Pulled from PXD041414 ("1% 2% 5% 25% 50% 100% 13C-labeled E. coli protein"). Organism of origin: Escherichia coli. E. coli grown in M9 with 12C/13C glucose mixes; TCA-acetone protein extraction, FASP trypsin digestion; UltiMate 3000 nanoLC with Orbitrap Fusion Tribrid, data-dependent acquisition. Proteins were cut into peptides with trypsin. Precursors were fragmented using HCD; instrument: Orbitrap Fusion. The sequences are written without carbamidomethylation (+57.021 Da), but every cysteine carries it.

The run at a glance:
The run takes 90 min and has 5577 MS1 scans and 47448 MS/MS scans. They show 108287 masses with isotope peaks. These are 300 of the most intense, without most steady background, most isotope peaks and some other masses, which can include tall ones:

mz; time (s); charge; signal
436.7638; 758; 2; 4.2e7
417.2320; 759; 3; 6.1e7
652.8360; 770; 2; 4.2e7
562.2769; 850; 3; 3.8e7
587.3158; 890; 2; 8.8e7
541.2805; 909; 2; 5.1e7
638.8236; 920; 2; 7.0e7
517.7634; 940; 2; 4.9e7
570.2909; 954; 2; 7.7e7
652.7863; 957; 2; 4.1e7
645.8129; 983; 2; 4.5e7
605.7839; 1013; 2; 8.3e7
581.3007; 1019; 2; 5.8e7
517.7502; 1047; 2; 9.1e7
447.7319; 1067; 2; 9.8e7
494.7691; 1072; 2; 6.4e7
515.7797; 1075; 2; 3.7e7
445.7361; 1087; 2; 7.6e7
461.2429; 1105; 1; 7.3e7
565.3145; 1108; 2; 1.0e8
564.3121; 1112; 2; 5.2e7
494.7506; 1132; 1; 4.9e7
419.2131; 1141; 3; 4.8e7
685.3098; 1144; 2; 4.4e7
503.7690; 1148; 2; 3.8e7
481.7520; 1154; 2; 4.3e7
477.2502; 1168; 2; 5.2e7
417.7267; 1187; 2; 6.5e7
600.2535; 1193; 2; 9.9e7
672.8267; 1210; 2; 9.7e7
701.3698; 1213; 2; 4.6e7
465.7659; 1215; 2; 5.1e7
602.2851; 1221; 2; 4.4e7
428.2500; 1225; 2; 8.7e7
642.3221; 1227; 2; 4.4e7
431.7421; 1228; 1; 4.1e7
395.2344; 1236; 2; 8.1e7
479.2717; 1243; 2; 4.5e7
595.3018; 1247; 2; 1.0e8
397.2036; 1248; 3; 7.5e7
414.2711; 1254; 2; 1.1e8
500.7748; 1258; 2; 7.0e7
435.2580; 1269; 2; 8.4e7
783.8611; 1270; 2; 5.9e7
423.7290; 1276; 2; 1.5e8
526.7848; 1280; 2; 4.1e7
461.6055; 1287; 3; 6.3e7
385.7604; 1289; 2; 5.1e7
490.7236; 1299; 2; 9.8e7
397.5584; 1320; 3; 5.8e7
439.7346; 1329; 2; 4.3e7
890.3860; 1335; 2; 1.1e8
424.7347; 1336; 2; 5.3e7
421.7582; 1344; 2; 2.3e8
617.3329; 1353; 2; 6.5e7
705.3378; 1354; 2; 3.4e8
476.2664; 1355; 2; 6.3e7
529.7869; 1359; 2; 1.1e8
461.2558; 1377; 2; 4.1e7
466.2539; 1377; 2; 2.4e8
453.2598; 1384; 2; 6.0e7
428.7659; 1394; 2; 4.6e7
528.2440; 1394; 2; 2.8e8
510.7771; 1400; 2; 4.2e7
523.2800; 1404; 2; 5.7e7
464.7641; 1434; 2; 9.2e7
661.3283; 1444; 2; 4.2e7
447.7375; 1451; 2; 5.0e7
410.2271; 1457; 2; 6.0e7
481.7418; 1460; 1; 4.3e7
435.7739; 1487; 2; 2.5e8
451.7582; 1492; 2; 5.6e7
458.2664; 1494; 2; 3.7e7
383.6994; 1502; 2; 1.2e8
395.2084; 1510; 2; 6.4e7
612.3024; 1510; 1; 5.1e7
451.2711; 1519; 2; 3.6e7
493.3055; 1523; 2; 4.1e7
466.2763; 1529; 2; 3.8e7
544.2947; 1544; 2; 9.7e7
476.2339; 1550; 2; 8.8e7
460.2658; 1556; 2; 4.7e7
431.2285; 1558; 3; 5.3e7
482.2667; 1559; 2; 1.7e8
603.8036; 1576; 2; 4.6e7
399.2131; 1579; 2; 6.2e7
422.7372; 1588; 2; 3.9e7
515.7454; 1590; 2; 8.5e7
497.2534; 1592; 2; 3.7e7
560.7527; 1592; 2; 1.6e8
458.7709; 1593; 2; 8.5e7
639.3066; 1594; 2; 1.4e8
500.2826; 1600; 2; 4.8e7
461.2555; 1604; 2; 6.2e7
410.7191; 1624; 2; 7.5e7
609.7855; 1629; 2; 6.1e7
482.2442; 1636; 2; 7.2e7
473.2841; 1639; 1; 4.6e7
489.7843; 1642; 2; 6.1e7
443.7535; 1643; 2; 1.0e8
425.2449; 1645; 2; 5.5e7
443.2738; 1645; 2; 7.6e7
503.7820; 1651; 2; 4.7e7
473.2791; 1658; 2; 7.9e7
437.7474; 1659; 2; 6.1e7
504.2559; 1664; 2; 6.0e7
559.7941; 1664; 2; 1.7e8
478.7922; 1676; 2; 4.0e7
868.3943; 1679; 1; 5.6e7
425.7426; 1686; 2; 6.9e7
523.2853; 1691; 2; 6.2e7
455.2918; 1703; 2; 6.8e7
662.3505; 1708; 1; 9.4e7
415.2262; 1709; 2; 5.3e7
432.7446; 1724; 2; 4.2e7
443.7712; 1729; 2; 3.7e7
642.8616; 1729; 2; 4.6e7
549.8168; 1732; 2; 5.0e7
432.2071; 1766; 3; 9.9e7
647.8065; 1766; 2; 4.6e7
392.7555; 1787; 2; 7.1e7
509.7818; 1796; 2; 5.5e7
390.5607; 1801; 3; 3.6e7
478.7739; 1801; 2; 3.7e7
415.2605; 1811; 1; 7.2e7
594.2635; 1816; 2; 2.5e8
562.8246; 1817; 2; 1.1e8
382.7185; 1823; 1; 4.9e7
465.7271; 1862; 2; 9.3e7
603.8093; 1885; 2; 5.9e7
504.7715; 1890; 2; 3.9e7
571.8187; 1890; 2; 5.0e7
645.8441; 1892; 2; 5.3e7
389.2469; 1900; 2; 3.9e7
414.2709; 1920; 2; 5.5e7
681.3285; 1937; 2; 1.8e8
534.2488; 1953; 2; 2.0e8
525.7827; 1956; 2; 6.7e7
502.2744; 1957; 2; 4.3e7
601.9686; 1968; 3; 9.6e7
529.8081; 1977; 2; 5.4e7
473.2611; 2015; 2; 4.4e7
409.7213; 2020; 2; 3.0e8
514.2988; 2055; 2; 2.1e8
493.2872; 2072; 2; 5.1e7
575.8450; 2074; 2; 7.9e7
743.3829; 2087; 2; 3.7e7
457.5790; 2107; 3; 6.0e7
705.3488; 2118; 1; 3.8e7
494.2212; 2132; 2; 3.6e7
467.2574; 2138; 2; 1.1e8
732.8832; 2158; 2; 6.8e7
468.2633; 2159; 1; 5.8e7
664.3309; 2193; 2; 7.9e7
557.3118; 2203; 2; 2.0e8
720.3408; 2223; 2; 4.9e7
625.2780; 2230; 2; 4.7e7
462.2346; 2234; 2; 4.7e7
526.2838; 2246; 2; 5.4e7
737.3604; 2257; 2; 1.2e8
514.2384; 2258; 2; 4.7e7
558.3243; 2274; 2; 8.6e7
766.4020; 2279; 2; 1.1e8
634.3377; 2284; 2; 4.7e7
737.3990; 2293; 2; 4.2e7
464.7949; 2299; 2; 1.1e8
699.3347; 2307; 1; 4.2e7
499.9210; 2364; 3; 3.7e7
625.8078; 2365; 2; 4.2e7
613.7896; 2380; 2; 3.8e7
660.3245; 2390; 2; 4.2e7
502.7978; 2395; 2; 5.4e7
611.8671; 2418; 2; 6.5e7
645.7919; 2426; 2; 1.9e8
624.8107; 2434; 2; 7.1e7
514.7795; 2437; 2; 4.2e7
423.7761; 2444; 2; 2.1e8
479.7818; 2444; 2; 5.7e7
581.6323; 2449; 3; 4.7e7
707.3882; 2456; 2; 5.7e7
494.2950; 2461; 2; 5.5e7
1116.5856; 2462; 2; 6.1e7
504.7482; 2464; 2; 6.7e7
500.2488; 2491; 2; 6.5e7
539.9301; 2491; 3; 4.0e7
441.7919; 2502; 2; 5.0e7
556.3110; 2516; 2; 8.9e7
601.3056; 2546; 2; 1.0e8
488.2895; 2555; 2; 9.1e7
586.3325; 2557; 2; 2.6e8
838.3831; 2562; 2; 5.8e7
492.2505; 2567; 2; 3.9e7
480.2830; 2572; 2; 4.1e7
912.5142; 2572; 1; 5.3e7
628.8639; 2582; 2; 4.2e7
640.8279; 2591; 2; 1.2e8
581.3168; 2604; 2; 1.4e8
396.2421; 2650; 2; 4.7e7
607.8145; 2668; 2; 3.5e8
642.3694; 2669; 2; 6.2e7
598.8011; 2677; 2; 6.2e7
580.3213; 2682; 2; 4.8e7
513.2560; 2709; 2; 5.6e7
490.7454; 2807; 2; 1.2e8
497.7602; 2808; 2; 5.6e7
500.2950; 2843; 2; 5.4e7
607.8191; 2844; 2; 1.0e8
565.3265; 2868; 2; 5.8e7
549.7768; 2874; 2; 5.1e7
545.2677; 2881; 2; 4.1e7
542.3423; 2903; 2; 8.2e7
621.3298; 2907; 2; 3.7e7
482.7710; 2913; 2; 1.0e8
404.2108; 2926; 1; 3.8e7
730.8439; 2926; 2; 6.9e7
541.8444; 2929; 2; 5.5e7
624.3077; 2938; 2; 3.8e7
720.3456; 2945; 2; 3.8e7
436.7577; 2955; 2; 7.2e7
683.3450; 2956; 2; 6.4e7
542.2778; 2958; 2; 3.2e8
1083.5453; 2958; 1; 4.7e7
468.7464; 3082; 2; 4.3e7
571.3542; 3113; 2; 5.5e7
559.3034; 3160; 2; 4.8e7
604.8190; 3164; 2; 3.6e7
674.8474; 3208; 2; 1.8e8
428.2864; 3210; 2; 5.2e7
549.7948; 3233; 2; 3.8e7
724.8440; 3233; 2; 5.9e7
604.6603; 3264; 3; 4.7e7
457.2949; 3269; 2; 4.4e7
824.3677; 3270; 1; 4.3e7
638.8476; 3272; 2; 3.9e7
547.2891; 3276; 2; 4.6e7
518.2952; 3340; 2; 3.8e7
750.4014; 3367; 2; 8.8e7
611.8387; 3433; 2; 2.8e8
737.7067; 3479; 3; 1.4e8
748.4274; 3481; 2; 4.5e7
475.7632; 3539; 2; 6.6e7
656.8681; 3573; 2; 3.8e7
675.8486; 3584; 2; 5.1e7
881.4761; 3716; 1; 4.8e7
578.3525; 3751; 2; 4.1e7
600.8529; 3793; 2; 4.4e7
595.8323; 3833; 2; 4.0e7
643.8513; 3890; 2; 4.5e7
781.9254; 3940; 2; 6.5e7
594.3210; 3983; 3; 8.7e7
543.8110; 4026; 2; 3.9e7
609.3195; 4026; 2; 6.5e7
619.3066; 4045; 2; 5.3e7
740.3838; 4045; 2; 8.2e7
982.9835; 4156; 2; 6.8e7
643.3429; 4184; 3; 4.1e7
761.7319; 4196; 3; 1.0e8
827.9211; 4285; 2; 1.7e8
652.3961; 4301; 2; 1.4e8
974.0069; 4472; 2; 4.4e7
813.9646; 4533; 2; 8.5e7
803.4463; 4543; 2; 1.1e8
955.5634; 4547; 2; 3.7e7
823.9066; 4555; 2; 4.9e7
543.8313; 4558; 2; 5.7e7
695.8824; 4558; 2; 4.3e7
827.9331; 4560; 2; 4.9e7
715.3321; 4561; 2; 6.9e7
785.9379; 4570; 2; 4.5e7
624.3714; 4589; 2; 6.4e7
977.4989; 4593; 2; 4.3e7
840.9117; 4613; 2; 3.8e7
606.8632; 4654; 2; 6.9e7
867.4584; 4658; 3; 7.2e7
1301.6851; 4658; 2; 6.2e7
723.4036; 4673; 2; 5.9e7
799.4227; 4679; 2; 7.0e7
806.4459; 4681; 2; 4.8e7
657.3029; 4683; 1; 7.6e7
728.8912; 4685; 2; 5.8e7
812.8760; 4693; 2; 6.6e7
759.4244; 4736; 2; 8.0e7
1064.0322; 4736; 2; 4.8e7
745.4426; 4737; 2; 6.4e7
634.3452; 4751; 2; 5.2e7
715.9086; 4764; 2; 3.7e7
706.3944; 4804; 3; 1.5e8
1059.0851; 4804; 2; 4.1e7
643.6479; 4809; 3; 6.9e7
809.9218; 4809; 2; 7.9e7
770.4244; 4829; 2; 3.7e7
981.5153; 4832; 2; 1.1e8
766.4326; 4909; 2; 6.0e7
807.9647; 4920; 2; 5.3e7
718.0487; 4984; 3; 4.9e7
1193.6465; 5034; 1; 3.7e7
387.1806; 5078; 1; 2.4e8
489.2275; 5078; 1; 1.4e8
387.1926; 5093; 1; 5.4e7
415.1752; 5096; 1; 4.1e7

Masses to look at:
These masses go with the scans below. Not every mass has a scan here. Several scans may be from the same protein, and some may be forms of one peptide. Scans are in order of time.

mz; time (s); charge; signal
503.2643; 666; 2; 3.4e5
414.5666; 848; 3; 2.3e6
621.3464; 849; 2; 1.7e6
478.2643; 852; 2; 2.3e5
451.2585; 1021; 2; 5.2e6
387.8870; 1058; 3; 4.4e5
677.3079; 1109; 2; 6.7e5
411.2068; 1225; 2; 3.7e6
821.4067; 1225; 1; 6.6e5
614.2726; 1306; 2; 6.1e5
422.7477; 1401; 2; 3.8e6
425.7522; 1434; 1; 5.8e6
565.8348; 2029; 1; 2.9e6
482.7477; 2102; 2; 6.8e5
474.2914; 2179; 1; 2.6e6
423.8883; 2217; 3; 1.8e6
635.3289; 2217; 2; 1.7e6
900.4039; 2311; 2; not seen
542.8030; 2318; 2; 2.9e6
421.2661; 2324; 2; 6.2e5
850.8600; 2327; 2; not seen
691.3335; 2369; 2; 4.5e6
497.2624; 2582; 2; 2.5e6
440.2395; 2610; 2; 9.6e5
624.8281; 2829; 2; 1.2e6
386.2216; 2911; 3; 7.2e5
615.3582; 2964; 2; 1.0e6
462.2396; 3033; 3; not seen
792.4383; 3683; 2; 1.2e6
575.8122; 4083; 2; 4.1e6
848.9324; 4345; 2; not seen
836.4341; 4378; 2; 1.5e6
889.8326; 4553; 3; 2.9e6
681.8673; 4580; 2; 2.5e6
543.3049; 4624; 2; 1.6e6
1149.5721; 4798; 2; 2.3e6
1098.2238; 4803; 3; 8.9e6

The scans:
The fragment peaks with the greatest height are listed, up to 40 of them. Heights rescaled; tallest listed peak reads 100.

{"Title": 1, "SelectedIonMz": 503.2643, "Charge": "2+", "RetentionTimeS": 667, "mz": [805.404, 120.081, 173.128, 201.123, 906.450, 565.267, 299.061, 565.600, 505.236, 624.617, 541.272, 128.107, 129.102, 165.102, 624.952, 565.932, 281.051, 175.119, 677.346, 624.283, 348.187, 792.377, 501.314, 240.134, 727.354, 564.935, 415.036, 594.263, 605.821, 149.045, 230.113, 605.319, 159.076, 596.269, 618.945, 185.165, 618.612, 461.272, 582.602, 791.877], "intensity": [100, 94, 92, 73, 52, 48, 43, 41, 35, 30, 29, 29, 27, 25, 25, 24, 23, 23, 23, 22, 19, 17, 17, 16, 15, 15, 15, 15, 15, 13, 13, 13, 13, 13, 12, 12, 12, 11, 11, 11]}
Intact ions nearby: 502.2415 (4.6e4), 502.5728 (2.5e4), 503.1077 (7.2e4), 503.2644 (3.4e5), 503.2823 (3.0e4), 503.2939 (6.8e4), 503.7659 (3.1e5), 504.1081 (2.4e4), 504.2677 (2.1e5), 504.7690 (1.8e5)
Ranked matches:
  VTGATDLSNK | near certain, 99%
Assigned peaks: 129.102: y1-H2O, 173.128: a2, 201.123: b2, 230.113: TGA internal, 240.134: b3-H2O, 348.187: y3, 461.272: y4, 677.346: y6, 727.354: b8-H2O, 805.404: y8, 906.450: y9

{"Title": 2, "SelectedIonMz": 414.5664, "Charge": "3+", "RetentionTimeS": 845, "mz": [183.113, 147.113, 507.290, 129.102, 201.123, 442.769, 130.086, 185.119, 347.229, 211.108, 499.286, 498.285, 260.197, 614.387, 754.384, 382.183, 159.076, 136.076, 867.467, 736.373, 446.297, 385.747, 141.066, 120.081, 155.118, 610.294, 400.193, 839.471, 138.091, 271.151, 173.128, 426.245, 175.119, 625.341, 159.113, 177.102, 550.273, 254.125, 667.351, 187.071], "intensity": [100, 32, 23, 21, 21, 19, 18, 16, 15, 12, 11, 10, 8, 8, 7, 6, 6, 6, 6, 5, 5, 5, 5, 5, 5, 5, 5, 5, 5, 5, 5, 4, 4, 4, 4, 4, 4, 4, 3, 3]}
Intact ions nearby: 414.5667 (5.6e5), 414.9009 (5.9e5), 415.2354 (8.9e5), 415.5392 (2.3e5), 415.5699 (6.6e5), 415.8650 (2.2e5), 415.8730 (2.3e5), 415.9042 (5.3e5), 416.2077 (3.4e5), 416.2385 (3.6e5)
Ranked matches:
  EVENRPAVSLK | near certain, 99%
Assigned peaks: 129.102: y1-H2O, 130.086: y1-NH3, 147.113: y1, 201.123: a2, 211.108: b2-H2O, 260.197: y2, 271.151: NR internal, 347.229: y3, 382.183: ENR-H2O internal, 385.747: y7(2+), 400.193: ENR internal, 442.769: y8(2+), 446.297: y4, 498.285: y9-H2O(2+), 507.290: y9(2+), 610.294: b5-H2O, 614.387: y6

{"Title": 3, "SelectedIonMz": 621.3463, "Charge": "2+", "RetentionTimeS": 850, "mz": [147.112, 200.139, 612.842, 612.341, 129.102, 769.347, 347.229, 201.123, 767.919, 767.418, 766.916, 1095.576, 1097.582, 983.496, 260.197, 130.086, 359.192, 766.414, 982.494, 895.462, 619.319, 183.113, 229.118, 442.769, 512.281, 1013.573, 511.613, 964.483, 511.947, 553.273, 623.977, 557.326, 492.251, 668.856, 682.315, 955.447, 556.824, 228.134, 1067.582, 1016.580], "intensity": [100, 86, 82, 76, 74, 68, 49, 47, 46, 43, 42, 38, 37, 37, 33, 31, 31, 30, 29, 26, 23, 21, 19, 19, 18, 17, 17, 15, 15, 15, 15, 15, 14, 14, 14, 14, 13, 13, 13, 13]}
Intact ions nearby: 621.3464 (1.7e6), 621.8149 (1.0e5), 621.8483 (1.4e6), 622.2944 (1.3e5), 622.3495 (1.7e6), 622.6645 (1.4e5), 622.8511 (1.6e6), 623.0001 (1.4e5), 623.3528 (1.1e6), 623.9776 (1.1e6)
Same neutral mass as scan 2, at another charge and at about the same time. The peaks in common include that scan's y1, y2, y3 and y8(2+).
Ranked matches:
  EVENRPAVSLK | near certain, 99%
Assigned peaks: 129.102: y1-H2O, 130.086: y1-NH3, 147.112: y1, 201.123: a2, 229.118: b2, 260.197: y2, 347.229: y3, 442.769: y8(2+), 556.824: y10(2+), 557.326: y10(2+) iso1, 612.341: precursor-H2O(2+), 612.842: precursor-H2O(2+) iso1, 895.462: b8, 964.483: b9-H2O, 982.494: b9, 1013.573: y9, 1067.582: a10, 1095.576: b10

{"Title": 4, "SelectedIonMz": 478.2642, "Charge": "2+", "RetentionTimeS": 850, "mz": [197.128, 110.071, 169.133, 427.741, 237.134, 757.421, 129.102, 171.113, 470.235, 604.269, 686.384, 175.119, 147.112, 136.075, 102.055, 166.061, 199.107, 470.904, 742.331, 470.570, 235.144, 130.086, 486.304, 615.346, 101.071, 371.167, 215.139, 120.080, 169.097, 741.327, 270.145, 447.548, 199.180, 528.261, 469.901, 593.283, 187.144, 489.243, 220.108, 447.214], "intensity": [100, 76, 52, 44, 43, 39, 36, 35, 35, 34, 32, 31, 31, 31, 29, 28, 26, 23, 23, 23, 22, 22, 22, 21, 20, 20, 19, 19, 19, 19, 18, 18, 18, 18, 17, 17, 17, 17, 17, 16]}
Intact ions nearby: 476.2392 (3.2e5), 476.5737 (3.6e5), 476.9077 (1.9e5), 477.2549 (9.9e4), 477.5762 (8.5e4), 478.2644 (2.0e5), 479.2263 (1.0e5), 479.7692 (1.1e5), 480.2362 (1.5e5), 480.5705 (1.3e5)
Ranked matches:
  TPAAEITPR | near certain, 99%
Assigned peaks: 102.055: E immonium, 171.113: a2, 175.119: y1, 199.107: b2, 235.144: y4-NH3(2+), 270.145: b3, 427.741: y8(2+), 486.304: y4, 615.346: y5, 686.384: y6, 757.421: y7

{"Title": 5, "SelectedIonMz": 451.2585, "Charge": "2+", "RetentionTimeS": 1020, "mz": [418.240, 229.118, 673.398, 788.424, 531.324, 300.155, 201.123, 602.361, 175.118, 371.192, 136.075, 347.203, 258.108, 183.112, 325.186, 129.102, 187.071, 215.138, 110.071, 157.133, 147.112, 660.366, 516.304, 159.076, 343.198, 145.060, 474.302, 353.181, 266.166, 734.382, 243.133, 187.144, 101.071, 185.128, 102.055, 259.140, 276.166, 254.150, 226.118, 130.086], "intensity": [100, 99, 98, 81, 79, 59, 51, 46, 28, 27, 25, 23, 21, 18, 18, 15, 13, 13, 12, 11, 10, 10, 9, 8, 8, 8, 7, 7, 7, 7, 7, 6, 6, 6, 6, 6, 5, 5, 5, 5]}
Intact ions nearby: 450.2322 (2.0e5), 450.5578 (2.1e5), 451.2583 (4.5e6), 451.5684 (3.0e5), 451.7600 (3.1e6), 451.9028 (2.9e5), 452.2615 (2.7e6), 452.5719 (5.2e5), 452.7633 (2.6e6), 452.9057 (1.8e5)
Ranked matches:
  IDAAIAATR | near certain, 99%
Assigned peaks: 157.133: AI-CO internal, 159.076: DA-CO internal, 175.118: y1, 185.128: AI internal, 187.071: DA internal, 201.123: a2, 229.118: b2, 258.108: DAA internal, 259.140: y2-NH3, 266.166: y5(2+), 276.166: y2, 300.155: b3, 343.198: a4, 347.203: y3, 353.181: b4-H2O, 371.192: b4, 418.240: y4, 531.324: y5, 602.361: y6, 673.398: y7, 788.424: y8

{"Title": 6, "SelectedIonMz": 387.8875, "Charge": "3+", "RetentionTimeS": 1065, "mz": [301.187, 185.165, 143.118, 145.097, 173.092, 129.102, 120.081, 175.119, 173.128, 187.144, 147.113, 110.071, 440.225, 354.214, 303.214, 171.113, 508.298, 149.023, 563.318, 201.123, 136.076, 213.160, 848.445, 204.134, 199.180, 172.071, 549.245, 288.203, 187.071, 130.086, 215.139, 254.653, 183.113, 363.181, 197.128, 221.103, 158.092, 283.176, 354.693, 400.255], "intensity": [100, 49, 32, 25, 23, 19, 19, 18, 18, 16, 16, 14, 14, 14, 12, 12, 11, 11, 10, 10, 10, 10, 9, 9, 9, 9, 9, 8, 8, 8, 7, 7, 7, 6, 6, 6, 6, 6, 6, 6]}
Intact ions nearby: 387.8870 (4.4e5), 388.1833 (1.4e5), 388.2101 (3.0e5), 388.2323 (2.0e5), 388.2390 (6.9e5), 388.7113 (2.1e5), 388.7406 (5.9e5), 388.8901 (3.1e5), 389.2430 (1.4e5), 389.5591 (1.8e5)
Ranked matches:
  LTVSTIEDKR | very likely, 90%
Assigned peaks: 158.092: y1-NH3, 175.119: y1, 187.144: a2, 197.128: b2-H2O, 215.139: b2, 303.214: y2, 848.445: y7

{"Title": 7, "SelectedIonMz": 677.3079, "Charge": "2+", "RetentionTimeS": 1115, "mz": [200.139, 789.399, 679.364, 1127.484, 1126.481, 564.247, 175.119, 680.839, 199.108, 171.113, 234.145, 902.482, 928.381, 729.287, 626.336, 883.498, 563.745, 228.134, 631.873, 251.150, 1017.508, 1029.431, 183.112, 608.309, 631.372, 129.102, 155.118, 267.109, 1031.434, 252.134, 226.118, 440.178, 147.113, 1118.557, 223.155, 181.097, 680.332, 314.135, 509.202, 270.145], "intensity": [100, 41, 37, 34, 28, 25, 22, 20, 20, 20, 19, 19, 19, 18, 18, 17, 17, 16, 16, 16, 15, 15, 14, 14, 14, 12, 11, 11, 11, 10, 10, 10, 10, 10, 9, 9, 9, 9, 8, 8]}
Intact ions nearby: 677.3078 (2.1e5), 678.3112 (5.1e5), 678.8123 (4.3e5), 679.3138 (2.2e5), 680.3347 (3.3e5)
Ranked matches:
  NLPTAQGYCDSK | near certain, 99%
Assigned peaks: 129.102: y1-H2O, 147.113: y1, 200.139: a2, 228.134: b2, 234.145: y2, 252.134: PTA-H2O internal, 270.145: PTA internal, 509.202: y4, 563.745: y10(2+), 608.309: b6-NH3, 729.287: y6, 928.381: y8, 1029.431: y9, 1126.481: y10, 1127.484: y10 iso1

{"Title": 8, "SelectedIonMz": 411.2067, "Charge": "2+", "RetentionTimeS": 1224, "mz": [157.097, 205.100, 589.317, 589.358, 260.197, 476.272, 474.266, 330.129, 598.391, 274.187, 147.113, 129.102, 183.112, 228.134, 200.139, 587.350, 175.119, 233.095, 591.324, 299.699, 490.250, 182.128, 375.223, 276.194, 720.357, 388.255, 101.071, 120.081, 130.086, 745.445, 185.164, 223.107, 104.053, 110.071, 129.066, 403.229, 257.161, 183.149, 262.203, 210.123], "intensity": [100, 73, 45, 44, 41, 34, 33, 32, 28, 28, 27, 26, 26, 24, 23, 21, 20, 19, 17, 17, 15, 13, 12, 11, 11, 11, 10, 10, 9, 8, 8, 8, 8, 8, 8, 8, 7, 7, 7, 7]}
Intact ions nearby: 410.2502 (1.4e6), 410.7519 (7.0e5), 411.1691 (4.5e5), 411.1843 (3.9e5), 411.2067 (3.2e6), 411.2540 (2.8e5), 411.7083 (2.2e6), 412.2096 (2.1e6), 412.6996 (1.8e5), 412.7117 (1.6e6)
Ranked matches:
  TMVDDLK | near certain, 99%
Assigned peaks: 104.053: M immonium, 129.102: y1-H2O, 130.086: y1-NH3, 147.113: y1, 205.100: a2, 233.095: b2, 260.197: y2, 330.129: VDD internal, 375.223: y3, 490.250: y4, 589.317: y5, 720.357: y6

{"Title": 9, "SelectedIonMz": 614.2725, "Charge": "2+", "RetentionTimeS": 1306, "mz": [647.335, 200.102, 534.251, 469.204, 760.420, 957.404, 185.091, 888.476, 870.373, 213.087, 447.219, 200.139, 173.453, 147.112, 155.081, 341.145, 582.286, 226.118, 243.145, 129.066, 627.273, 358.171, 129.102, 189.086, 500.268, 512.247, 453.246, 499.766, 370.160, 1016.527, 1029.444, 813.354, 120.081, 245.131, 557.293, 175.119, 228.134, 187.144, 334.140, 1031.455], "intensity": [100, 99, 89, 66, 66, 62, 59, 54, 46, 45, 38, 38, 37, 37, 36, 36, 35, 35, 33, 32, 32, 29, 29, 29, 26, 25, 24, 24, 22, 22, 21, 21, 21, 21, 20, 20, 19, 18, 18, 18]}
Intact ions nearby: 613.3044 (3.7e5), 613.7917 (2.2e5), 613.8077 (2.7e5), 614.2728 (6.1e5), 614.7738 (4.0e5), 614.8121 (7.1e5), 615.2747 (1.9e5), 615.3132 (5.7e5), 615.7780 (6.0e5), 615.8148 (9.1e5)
Ranked matches:
  AGAASGWDYSSR | near certain, 99%
Assigned peaks: 129.066: b2, 175.119: y1, 200.102: b3, 358.171: b5, 512.247: y4, 627.273: y5, 813.354: y6, 870.373: y7, 957.404: y8
Likely co-fragmented peptide: DPQQIISGNEK (2+, m/z 614.81): 147.112: y1, 213.087: b2, 341.145: b3, 447.219: y4, 469.204: b4, 534.251: y5, 582.286: b5, 647.335: y6, 760.420: y7, 888.476: y8

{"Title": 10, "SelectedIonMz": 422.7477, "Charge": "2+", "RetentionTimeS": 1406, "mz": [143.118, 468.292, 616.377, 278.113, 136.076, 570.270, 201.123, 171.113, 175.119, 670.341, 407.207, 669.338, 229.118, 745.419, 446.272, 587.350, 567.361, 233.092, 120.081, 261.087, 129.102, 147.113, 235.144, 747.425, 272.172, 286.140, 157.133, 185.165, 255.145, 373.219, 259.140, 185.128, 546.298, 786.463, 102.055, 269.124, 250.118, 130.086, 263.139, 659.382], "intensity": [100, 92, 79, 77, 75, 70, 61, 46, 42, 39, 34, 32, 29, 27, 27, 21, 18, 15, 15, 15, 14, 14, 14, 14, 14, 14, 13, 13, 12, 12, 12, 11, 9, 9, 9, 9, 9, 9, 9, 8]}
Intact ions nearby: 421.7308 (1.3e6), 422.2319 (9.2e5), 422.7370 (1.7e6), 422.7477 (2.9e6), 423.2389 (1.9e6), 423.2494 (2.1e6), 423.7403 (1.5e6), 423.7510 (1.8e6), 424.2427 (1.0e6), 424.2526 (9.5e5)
Ranked matches:
  VEGISALR | near certain, 99%
Assigned peaks: 102.055: E immonium, 175.119: y1, 201.123: a2, 229.118: b2, 286.140: b3, 446.272: y4, 616.377: y6, 745.419: y7

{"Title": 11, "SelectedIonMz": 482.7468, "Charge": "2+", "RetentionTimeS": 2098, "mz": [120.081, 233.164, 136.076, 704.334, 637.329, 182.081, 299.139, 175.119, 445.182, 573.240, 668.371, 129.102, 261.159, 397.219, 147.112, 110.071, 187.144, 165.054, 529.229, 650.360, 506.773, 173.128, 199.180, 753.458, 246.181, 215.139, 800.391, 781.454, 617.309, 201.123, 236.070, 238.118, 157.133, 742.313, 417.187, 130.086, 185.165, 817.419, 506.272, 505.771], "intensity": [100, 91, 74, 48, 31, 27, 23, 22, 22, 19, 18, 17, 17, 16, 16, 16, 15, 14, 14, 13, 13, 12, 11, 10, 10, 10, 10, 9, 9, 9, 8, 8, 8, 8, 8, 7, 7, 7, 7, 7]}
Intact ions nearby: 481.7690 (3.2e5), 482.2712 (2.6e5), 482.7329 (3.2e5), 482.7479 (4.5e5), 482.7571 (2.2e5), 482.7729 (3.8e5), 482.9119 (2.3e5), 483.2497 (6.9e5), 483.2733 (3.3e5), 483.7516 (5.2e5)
Ranked matches:
  FLSGYHQL | very likely, 95%
Assigned peaks: 110.071: H immonium, 120.081: F immonium, 136.076: Y immonium, 173.128: LS-CO internal, 201.123: LS internal, 233.164: a2, 261.159: b2, 397.219: y3, 445.182: SGYH internal, 617.309: y5, 704.334: y6, 800.391: y7-NH3, 817.419: y7

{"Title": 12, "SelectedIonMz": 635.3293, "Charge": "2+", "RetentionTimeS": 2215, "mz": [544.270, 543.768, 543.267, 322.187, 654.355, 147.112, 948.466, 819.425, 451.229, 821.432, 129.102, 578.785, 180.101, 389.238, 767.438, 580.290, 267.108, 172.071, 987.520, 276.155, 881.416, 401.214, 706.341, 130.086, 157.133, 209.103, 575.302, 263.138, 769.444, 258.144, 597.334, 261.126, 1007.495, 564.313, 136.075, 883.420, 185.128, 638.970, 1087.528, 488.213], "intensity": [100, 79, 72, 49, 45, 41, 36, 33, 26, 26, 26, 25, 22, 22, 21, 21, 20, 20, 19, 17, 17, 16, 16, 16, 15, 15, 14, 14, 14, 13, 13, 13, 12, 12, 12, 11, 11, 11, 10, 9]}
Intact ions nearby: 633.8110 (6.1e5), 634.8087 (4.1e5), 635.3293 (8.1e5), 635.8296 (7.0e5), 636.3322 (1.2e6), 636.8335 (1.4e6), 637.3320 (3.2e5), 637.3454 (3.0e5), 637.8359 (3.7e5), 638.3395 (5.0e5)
Ranked matches:
  IAHELMADLEK | near certain, 99%
Assigned peaks: 129.102: y1-H2O, 130.086: y1-NH3, 147.112: y1, 157.133: a2, 185.128: b2, 209.103: AH internal, 258.144: y2-H2O, 267.108: HE internal, 276.155: y2, 322.187: b3, 389.238: y3, 401.214: y7-H2O(2+), 451.229: b4, 543.267: y9(2+), 543.768: y9(2+) iso1, 544.270: y9(2+) iso2, 564.313: b5, 575.302: y5, 578.785: y10(2+), 706.341: y6, 819.425: y7, 881.416: b8, 948.466: y8

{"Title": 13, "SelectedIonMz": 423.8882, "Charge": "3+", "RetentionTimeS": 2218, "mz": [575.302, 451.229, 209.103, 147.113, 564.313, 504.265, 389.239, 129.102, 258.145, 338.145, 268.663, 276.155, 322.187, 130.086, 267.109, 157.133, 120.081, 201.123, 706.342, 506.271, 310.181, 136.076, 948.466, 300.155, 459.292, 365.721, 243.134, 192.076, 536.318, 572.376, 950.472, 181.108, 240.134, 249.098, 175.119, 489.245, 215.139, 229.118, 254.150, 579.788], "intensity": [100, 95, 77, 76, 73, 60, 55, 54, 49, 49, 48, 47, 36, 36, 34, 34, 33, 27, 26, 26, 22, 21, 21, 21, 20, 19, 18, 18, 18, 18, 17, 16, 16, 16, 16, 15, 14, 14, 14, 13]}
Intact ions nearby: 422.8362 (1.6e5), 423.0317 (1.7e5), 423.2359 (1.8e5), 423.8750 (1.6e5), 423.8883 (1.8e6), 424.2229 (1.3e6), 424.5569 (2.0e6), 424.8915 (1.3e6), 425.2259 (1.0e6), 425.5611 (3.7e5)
Same neutral mass as scan 12, in a different charge state and at about the same time. Recurring here: scan 12's b4, b5, y1, y2, y3, y5, y6 and y8.
Ranked matches:
  IAHELMADLEK | near certain, 99%
Assigned peaks: 129.102: y1-H2O, 130.086: y1-NH3, 147.113: y1, 157.133: a2, 181.108: AH-CO internal, 201.123: DL-CO internal, 209.103: AH internal, 215.139: EL-CO internal, 229.118: DL internal, 243.134: EL internal, 249.098: HE-H2O internal, 258.145: y2-H2O, 267.109: HE internal, 276.155: y2, 300.155: ADL internal, 322.187: b3, 338.145: AHE internal, 389.239: y3, 451.229: b4, 504.265: y4, 536.318: a5, 564.313: b5, 575.302: y5, 706.342: y6, 948.466: y8

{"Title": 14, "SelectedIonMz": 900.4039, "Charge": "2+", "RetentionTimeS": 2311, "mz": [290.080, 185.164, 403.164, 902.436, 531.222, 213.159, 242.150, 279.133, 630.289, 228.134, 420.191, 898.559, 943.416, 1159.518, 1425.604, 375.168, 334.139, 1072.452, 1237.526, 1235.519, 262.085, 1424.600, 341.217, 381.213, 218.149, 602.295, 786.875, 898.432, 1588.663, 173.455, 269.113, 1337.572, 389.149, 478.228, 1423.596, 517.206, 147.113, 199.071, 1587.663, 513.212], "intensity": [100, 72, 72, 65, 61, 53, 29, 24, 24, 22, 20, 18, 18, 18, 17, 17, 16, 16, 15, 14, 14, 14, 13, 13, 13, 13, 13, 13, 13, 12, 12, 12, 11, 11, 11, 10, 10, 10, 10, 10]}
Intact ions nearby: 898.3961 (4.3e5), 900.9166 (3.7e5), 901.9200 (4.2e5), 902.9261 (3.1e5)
Ranked matches: no reliable match

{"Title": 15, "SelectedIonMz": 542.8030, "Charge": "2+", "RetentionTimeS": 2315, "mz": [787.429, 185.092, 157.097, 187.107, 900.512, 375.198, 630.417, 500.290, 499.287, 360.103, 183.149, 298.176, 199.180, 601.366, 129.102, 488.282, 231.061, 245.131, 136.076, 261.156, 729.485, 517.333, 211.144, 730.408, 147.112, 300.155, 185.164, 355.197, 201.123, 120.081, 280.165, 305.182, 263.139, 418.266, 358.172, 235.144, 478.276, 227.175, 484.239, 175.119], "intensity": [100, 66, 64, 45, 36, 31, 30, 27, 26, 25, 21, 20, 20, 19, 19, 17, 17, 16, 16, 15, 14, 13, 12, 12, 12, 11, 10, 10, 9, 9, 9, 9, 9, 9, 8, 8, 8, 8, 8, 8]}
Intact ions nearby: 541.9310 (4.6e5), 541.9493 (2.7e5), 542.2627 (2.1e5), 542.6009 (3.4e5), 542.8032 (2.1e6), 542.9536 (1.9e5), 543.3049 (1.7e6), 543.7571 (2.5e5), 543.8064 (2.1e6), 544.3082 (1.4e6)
Ranked matches:
  SPIGELINNK | near certain, 99%
Assigned peaks: 129.102: y1-H2O, 147.112: y1, 157.097: a2, 183.149: PI-CO internal, 185.092: b2, 199.180: LI-CO internal, 211.144: PI internal, 227.175: LI internal, 261.156: y2, 280.165: b3-H2O, 298.176: b3, 300.155: IGE internal, 355.197: b4, 358.172: y3-NH3, 375.198: y3, 484.239: b5, 488.282: y4, 499.287: y9(2+), 601.366: y5, 730.408: y6, 787.429: y7, 900.512: y8

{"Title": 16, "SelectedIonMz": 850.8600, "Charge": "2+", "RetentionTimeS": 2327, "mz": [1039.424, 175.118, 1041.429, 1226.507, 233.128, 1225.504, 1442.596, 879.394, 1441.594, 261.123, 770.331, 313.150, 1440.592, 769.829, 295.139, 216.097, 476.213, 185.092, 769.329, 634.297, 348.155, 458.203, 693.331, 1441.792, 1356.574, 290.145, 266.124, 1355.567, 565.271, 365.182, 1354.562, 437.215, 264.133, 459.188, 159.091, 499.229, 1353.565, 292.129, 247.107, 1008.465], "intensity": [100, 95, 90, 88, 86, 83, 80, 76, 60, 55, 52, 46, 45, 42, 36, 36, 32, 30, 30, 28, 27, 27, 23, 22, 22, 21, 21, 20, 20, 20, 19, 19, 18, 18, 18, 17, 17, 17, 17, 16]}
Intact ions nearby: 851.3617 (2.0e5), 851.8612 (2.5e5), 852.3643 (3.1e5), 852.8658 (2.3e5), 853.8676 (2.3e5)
Ranked matches:
  YPSQWCGEQQFDR | near certain, 99%
Assigned peaks: 159.091: W immonium, 175.118: y1, 185.092: PS internal, 216.097: SQ internal, 233.128: a2, 261.123: b2, 290.145: y2, 295.139: PSQ-H2O internal, 313.150: PSQ internal, 348.155: b3, 437.215: y3, 458.203: b4-H2O, 459.188: b4-NH3, 476.213: b4, 499.229: PSQW internal, 565.271: y4, 693.331: y5, 769.329: y12(2+), 769.829: y12(2+) iso1, 770.331: y12(2+) iso2, 879.394: y7, 1039.424: y8, 1225.504: y9, 1226.507: y9 iso1, 1353.565: y10, 1354.562: y10 iso1, 1355.567: y10 iso2, 1356.574: y10 iso3, 1440.592: y11, 1441.594: y11 iso1, 1442.596: y11 iso2

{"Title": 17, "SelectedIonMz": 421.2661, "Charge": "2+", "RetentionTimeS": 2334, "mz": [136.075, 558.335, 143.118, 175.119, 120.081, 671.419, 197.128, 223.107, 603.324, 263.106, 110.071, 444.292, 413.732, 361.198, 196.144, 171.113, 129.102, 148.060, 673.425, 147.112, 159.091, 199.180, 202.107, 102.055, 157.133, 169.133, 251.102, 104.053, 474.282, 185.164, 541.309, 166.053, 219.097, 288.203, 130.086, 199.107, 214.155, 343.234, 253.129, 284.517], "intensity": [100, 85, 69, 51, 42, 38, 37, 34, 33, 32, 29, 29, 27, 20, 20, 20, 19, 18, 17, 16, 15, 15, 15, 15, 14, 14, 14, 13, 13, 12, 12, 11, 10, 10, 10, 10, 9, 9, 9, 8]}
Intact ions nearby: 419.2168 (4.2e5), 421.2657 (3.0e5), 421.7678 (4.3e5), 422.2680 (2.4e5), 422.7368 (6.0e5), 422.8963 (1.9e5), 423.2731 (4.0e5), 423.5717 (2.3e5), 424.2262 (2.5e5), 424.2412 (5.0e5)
Ranked matches:
  GLINGVLR | near certain, 99%
Assigned peaks: 143.118: a2, 171.113: b2, 175.119: y1, 288.203: y2, 444.292: y4, 541.309: y5-NH3, 558.335: y5, 671.419: y6

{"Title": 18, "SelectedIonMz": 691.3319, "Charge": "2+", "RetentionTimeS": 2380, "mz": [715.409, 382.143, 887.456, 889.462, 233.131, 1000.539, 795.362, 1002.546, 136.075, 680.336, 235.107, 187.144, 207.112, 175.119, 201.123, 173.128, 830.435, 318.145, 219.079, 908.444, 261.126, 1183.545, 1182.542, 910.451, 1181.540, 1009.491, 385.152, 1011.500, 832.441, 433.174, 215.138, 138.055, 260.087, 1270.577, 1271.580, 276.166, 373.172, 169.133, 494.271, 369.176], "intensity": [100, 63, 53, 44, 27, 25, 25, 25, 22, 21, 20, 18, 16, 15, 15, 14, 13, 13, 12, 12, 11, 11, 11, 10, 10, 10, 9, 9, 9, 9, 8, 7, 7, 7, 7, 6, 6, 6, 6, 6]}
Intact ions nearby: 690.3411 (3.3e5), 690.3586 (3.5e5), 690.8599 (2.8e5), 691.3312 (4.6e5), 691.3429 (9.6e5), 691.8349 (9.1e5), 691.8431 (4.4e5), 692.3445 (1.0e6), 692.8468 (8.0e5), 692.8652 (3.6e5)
Ranked matches:
  LSGDTLDGETAFR | near certain, 99%
Assigned peaks: 173.128: a2, 175.119: y1, 201.123: b2, 373.172: b4, 494.271: y4, 680.336: y6, 795.362: y7, 908.444: y8, 1009.491: y9, 1181.540: y11, 1182.542: y11 iso1, 1183.545: y11 iso2
Likely co-fragmented peptide: YAM(+15.99)IGDPTGALTR (2+, m/z 691.34): 235.107: b2, 276.166: y2, 382.143: b3, 715.409: y7, 830.435: y8, 887.456: y9, 1000.539: y10

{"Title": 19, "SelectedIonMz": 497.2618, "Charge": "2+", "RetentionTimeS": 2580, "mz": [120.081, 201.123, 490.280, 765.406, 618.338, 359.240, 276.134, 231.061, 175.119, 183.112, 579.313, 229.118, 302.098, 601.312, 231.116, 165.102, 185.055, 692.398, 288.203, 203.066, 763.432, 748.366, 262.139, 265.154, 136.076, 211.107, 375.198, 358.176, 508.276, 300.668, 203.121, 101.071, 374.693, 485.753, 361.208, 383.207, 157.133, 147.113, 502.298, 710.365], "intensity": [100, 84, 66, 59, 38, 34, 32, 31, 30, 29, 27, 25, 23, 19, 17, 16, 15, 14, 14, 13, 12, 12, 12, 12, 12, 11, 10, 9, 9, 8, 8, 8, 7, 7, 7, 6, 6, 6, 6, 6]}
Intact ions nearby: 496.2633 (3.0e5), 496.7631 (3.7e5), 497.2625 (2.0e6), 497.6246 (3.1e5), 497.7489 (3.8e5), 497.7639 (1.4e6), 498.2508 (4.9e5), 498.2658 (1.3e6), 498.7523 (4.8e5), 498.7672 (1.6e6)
Ranked matches:
  EVFQMALR | near certain, 99%
Assigned peaks: 101.071: Q immonium, 120.081: F immonium, 175.119: y1, 201.123: a2, 211.107: b2-H2O, 229.118: b2, 276.134: FQ internal, 288.203: y2, 358.176: b3-H2O, 359.240: y3, 374.693: y6-NH3(2+), 383.207: y6(2+), 490.280: y4, 601.312: y5-NH3, 618.338: y5, 765.406: y6
Likely co-fragmented peptide: DDALAFVDK (2+, m/z 497.25): 147.113: y1, 231.061: b2, 262.139: y2, 302.098: b3, 361.208: y3, 508.276: y4, 579.313: y5, 692.398: y6, 763.432: y7

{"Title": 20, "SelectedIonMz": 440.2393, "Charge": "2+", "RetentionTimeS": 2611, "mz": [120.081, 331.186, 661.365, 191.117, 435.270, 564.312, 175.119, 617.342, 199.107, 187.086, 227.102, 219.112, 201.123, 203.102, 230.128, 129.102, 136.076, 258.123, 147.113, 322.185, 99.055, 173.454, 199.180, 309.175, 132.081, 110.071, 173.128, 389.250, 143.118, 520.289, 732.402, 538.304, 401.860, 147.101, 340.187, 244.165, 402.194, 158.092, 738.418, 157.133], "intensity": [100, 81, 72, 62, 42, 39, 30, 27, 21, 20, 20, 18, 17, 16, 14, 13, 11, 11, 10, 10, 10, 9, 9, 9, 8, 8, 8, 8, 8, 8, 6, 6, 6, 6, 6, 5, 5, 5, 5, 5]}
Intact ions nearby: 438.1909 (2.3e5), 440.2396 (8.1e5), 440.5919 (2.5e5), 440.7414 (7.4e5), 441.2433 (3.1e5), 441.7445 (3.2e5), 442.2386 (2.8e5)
Ranked matches:
  FAPELFR | near certain, 99%
Assigned peaks: 120.081: F immonium, 158.092: y1-NH3, 175.119: y1, 191.117: a2, 199.107: PE-CO internal, 219.112: b2, 227.102: PE internal, 322.185: y2, 331.186: y5(2+), 340.187: PEL internal, 435.270: y3, 564.312: y4, 661.365: y5, 732.402: y6

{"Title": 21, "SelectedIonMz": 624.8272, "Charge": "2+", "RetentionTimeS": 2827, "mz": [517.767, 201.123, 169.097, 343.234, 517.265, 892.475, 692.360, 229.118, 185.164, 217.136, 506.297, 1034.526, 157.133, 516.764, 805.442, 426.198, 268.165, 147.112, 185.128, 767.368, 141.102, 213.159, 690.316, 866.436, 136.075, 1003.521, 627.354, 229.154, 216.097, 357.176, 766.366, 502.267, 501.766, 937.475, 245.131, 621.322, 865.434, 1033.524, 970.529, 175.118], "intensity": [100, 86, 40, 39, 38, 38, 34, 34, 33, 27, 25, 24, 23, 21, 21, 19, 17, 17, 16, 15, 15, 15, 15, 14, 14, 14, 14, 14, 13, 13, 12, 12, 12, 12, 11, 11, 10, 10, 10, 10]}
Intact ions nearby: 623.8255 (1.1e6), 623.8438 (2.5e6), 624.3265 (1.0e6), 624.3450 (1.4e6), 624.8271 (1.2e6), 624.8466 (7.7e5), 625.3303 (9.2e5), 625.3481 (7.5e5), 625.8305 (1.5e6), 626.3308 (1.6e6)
Ranked matches:
  DLQSIADYPVK | near certain, 99%
Assigned peaks: 136.075: Y immonium, 147.112: y1, 157.133: IA-CO internal, 185.128: IA internal, 201.123: a2, 216.097: QS internal, 229.118: b2, 229.154: y2-NH3, 343.234: y3, 357.176: b3, 426.198: b4-H2O, 501.766: y9-H2O(2+), 502.267: y9-H2O(2+) iso1, 506.297: y4, 621.322: y5, 692.360: y6, 805.442: y7, 892.475: y8

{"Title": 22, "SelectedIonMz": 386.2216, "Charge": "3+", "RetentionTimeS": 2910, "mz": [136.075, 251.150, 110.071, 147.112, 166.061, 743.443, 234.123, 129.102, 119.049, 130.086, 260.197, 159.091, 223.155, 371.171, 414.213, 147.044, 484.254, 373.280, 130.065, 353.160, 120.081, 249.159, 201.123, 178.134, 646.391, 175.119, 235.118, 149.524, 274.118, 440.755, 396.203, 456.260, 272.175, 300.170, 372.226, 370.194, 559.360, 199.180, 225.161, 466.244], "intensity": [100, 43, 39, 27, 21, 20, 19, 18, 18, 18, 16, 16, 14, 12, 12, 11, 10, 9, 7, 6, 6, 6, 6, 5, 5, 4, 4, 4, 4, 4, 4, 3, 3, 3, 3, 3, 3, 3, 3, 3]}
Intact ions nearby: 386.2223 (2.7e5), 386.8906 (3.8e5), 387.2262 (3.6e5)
Ranked matches:
  YLHPSWLLK | near certain, 99%
Assigned peaks: 110.071: H immonium, 129.102: y1-H2O, 130.086: y1-NH3, 136.075: Y immonium, 147.112: y1, 159.091: W immonium, 223.155: LH-CO internal, 235.118: HP internal, 249.159: a2, 251.150: LH internal, 260.197: y2, 272.175: WL-CO internal, 274.118: SW internal, 300.170: WL internal, 353.160: PSW-H2O internal, 371.171: PSW internal, 372.226: y6(2+), 373.280: y3, 396.203: b3-H2O, 414.213: b3, 440.755: y7(2+), 484.254: PSWL internal, 559.360: y4, 646.391: y5, 743.443: y6

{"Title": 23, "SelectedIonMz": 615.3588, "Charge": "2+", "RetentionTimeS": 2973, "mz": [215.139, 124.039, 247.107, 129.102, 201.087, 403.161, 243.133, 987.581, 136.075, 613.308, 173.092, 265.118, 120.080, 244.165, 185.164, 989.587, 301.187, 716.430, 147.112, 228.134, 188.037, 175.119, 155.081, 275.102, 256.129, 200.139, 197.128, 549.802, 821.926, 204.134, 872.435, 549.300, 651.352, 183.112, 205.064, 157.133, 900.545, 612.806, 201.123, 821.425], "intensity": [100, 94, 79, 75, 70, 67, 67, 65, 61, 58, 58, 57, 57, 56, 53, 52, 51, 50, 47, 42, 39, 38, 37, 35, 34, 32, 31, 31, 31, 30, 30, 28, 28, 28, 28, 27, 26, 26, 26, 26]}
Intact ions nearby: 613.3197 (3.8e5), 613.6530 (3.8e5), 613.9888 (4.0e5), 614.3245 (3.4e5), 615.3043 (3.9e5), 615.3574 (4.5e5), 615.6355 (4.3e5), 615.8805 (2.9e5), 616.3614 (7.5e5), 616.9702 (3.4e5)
Ranked matches:
  LESAIANISALK | very likely, 90%
Assigned peaks: 129.102: y1-H2O, 147.112: y1, 215.139: a2, 243.133: b2, 716.430: y7, 900.545: y9, 987.581: y10

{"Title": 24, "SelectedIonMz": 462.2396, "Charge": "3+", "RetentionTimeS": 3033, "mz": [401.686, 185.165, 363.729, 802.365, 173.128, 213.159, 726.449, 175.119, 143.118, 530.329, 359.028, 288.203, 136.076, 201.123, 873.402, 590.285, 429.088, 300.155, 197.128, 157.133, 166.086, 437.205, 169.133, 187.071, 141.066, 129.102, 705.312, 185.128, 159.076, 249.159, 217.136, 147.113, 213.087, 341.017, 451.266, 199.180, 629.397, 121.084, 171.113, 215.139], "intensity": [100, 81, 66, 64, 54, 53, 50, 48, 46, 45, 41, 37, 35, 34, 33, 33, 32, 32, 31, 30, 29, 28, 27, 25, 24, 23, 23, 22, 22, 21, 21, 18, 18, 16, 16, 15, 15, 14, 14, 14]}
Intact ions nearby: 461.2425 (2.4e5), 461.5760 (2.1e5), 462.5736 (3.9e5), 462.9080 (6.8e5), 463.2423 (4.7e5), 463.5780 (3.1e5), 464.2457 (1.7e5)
Ranked matches:
  ADIVIAPDMHFR | near certain, 99%
Assigned peaks: 159.076: a2, 175.119: y1, 187.071: b2, 300.155: b3, 401.686: y6(2+), 437.205: y7(2+), 590.285: y4, 705.312: y5, 802.365: y6, 873.402: y7

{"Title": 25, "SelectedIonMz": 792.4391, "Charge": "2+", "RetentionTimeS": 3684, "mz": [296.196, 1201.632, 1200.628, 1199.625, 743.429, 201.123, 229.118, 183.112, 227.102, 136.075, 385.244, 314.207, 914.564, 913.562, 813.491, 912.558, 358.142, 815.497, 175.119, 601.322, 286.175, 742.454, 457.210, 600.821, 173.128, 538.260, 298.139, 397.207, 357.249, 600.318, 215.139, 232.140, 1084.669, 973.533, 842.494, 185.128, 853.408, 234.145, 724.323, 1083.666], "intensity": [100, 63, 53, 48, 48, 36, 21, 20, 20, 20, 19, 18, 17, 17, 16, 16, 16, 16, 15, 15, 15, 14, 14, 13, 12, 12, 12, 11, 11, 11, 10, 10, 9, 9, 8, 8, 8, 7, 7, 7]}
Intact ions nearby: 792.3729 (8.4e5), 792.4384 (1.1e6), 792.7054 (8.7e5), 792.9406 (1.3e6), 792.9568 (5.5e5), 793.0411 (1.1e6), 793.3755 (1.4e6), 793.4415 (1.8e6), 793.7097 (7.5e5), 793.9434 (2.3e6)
Ranked matches:
  VTLAPEMVPAEVISK | near certain, 99%
Assigned peaks: 173.128: a2, 183.112: b2-H2O, 185.128: LA internal, 201.123: b2, 215.139: TL internal, 227.102: PE internal, 229.118: EV internal, 234.145: y2, 286.175: TLA internal, 296.196: b3-H2O, 298.139: APE internal, 314.207: b3, 357.249: a4, 358.142: PEM internal, 385.244: b4, 397.207: VPAE internal, 457.210: PEMV internal, 600.318: y11(2+), 600.821: y11(2+) iso1, 601.322: y11(2+) iso2, 743.429: y7, 842.494: y8, 973.533: y9, 1199.625: y11, 1200.628: y11 iso1, 1201.632: y11 iso2

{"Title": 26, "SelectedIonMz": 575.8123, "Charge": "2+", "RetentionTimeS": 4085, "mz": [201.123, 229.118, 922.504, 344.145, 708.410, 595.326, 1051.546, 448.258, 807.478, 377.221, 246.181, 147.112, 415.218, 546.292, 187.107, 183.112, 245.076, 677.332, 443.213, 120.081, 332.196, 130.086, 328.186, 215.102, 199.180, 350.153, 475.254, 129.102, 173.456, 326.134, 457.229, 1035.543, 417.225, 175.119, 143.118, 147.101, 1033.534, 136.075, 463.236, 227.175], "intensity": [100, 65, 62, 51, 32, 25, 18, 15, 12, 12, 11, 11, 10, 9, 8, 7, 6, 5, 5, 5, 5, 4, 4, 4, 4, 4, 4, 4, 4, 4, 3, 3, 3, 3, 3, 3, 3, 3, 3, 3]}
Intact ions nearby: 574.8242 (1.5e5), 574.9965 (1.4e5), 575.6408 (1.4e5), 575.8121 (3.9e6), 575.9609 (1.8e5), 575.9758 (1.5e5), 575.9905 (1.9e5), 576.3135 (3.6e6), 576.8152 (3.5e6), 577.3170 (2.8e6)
Ranked matches:
  VEDVLFAMVK | near certain, 99%
Assigned peaks: 120.081: F immonium, 129.102: y1-H2O, 130.086: y1-NH3, 147.112: y1, 187.107: DV-CO internal, 201.123: a2, 215.102: DV internal, 229.118: b2, 245.076: ED internal, 246.181: y2, 326.134: b3-H2O, 328.186: DVL internal, 332.196: LFA internal, 344.145: b3, 350.153: FAM internal, 377.221: y3, 415.218: a4, 443.213: b4, 448.258: y4, 457.229: EDVL internal, 463.236: LFAM internal, 475.254: DVLF internal, 595.326: y5, 708.410: y6, 807.478: y7, 922.504: y8, 1033.534: y9-H2O, 1051.546: y9

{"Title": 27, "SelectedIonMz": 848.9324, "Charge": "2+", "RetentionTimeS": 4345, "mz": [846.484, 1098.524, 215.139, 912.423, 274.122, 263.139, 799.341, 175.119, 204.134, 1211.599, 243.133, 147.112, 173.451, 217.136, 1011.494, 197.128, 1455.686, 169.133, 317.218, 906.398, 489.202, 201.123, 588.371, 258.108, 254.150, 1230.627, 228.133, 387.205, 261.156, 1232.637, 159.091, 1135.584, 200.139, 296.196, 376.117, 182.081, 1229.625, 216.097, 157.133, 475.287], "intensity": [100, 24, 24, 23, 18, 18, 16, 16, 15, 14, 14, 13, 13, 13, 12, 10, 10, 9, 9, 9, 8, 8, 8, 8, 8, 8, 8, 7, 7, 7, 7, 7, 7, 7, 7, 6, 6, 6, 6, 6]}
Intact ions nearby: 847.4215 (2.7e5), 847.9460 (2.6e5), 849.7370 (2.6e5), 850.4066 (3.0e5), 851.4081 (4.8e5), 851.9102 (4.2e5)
Ranked matches:
  ICIVALYLEQDDGGK selected as M+3 | toss-up, 55%
Assigned peaks: 147.112: y1, 204.134: y2, 261.156: y3, 274.122: b2, 387.205: b3

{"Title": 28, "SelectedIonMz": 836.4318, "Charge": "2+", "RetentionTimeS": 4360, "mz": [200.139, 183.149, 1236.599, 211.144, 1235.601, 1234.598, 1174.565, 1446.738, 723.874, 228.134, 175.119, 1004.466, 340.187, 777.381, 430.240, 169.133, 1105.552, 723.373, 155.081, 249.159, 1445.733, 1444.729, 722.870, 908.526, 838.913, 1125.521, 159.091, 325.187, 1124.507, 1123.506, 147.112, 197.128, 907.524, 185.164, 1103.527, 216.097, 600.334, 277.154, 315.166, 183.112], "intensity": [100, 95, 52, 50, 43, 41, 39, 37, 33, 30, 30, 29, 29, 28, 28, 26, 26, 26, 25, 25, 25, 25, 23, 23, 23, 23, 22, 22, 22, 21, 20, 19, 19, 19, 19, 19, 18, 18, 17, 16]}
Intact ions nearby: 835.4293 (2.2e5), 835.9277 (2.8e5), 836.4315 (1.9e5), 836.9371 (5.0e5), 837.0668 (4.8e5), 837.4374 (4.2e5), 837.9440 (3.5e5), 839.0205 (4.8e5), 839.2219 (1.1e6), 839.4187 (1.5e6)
Ranked matches:
  NLPIETNIMDLEAAK | very likely, 90%
Assigned peaks: 147.112: y1, 200.139: a2, 228.134: b2, 325.187: b3, 340.187: PIE internal, 722.870: y13(2+), 723.373: y13(2+) iso1, 723.874: y13(2+) iso2, 777.381: y7, 1105.552: y10, 1234.598: y11, 1235.601: y11 iso1, 1236.599: y11 iso2, 1444.729: y13, 1445.733: y13 iso1, 1446.738: y13 iso2

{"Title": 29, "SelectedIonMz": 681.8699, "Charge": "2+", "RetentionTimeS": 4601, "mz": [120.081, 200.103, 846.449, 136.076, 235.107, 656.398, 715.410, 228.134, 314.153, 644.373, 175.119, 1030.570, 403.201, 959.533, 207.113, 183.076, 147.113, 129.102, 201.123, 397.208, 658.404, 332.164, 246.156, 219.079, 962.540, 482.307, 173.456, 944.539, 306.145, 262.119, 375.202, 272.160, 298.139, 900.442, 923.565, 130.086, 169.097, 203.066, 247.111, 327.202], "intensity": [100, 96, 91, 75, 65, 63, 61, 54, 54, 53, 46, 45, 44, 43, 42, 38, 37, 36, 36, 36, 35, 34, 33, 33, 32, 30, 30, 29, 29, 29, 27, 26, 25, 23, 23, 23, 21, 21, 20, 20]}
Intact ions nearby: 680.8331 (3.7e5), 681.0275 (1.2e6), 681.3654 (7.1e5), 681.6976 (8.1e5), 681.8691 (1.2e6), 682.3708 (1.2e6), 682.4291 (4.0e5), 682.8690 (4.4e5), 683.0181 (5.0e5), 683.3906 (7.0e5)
Ranked matches: no confident match

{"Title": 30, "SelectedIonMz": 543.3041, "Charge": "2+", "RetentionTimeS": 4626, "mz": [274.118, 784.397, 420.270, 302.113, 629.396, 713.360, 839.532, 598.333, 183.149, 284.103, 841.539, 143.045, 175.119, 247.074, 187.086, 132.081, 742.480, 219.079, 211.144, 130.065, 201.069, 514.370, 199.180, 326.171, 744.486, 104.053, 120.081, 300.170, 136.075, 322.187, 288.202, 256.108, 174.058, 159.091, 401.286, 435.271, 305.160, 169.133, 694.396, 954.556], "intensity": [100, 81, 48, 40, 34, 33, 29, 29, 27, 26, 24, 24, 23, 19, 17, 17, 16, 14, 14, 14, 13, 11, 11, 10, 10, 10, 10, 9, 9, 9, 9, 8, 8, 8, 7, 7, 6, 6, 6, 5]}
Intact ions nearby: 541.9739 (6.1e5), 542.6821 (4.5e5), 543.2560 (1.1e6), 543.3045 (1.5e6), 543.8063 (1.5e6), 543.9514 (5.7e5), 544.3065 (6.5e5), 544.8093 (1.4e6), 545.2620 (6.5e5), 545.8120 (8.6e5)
Ranked matches:
  MDPLDILIR | near certain, 99%
Assigned peaks: 104.053: M immonium, 175.119: y1, 219.079: a2, 247.074: b2, 288.202: y2, 326.171: DPL internal, 401.286: y3, 420.270: y7(2+), 514.370: y4, 629.396: y5, 742.480: y6, 839.532: y7, 954.556: y8
Likely co-fragmented peptide: DWADYLFR (2+, m/z 543.26): 302.113: b2, 322.187: y2, 435.271: y3, 598.333: y4, 713.360: y5, 784.397: y6

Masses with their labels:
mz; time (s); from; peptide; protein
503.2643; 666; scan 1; VTGATDLSNK; alaS
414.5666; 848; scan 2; EVENRPAVSLK; yjbR
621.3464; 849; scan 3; EVENRPAVSLK; yjbR
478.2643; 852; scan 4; TPAAEITPR; potA
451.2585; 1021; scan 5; IDAAIAATR; yqhD
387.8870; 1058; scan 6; LTVSTIEDKR; yhaJ
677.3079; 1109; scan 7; NLPTAQGYCDSK; alaA
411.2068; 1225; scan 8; TMVDDLK; alaS
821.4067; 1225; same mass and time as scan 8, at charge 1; TMVDDLK; alaS
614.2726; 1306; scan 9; AGAASGWDYSSR; treF
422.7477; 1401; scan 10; VEGISALR; gyrA
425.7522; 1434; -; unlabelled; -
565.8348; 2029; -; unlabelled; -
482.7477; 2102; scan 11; FLSGYHQL; alaA
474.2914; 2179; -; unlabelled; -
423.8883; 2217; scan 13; IAHELMADLEK; gyrA
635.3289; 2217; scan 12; IAHELMADLEK; gyrA
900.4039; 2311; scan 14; unlabelled; -
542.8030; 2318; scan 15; SPIGELINNK; yfcB
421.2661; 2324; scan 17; GLINGVLR; rsmB
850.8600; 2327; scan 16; YPSQWCGEQQFDR; rsmB
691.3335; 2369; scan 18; LSGDTLDGETAFR; alaS
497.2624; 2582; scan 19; EVFQMALR; potD
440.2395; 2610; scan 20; FAPELFR; prfC
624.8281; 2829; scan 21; DLQSIADYPVK; pssA
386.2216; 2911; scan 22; YLHPSWLLK; rsmB
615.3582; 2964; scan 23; LESAIANISALK; treF
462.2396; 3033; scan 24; ADIVIAPDMHFR; yhaJ
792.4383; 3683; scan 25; VTLAPEMVPAEVISK; nagA
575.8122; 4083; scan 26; VEDVLFAMVK; yjbR
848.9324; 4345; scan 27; ICIVALYLEQDDGGK selected as M+3 (uncertain); pssA, if the peptide is right
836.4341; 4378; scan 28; NLPIETNIMDLEAAK; alaS
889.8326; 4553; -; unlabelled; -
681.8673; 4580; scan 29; unlabelled; -
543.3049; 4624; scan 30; MDPLDILIR; treF
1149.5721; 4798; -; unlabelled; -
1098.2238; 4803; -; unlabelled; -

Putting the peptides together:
- Scans 1, 8, 18 and 28: 4 peptides of Alanine--tRNA ligase (alaS, P00957). These scans cover residues 270-279, 385-397, 623-637 and 788-794 of its 876 residues.
- Scans 2, 3 and 26: 2 peptides of Uncharacterized protein YjbR (yjbR, P0AF51). These scans cover residues 31-51 of its 118 residues.
- Scans 6 and 24: 2 peptides of HTH-type transcriptional regulator YhaJ (yhaJ, P67661). These scans cover residues 146-157 and 223-232 of its 298 residues.
- Scans 7 and 11: 2 peptides of Glutamate-pyruvate aminotransferase AlaA (alaA, P0A959). These scans cover residues 61-72 and 398-405 of its 405 residues.
- Scans 9, 23 and 30: 3 peptides of Cytoplasmic trehalase (treF, P62602). These scans cover residues 85-93, 319-330 and 358-369 of its 549 residues.
- Scans 10, 12 and 13: 2 peptides of DNA gyrase subunit A (gyrA, P0AES4). These scans cover residues 130-140 and 286-293 of its 875 residues.
- Scans 16, 17 and 22: 3 peptides of Ribosomal RNA small subunit methyltransferase B (rsmB, Q8XEE5). These scans cover residues 116-123, 143-151 and 306-318 of its 429 residues.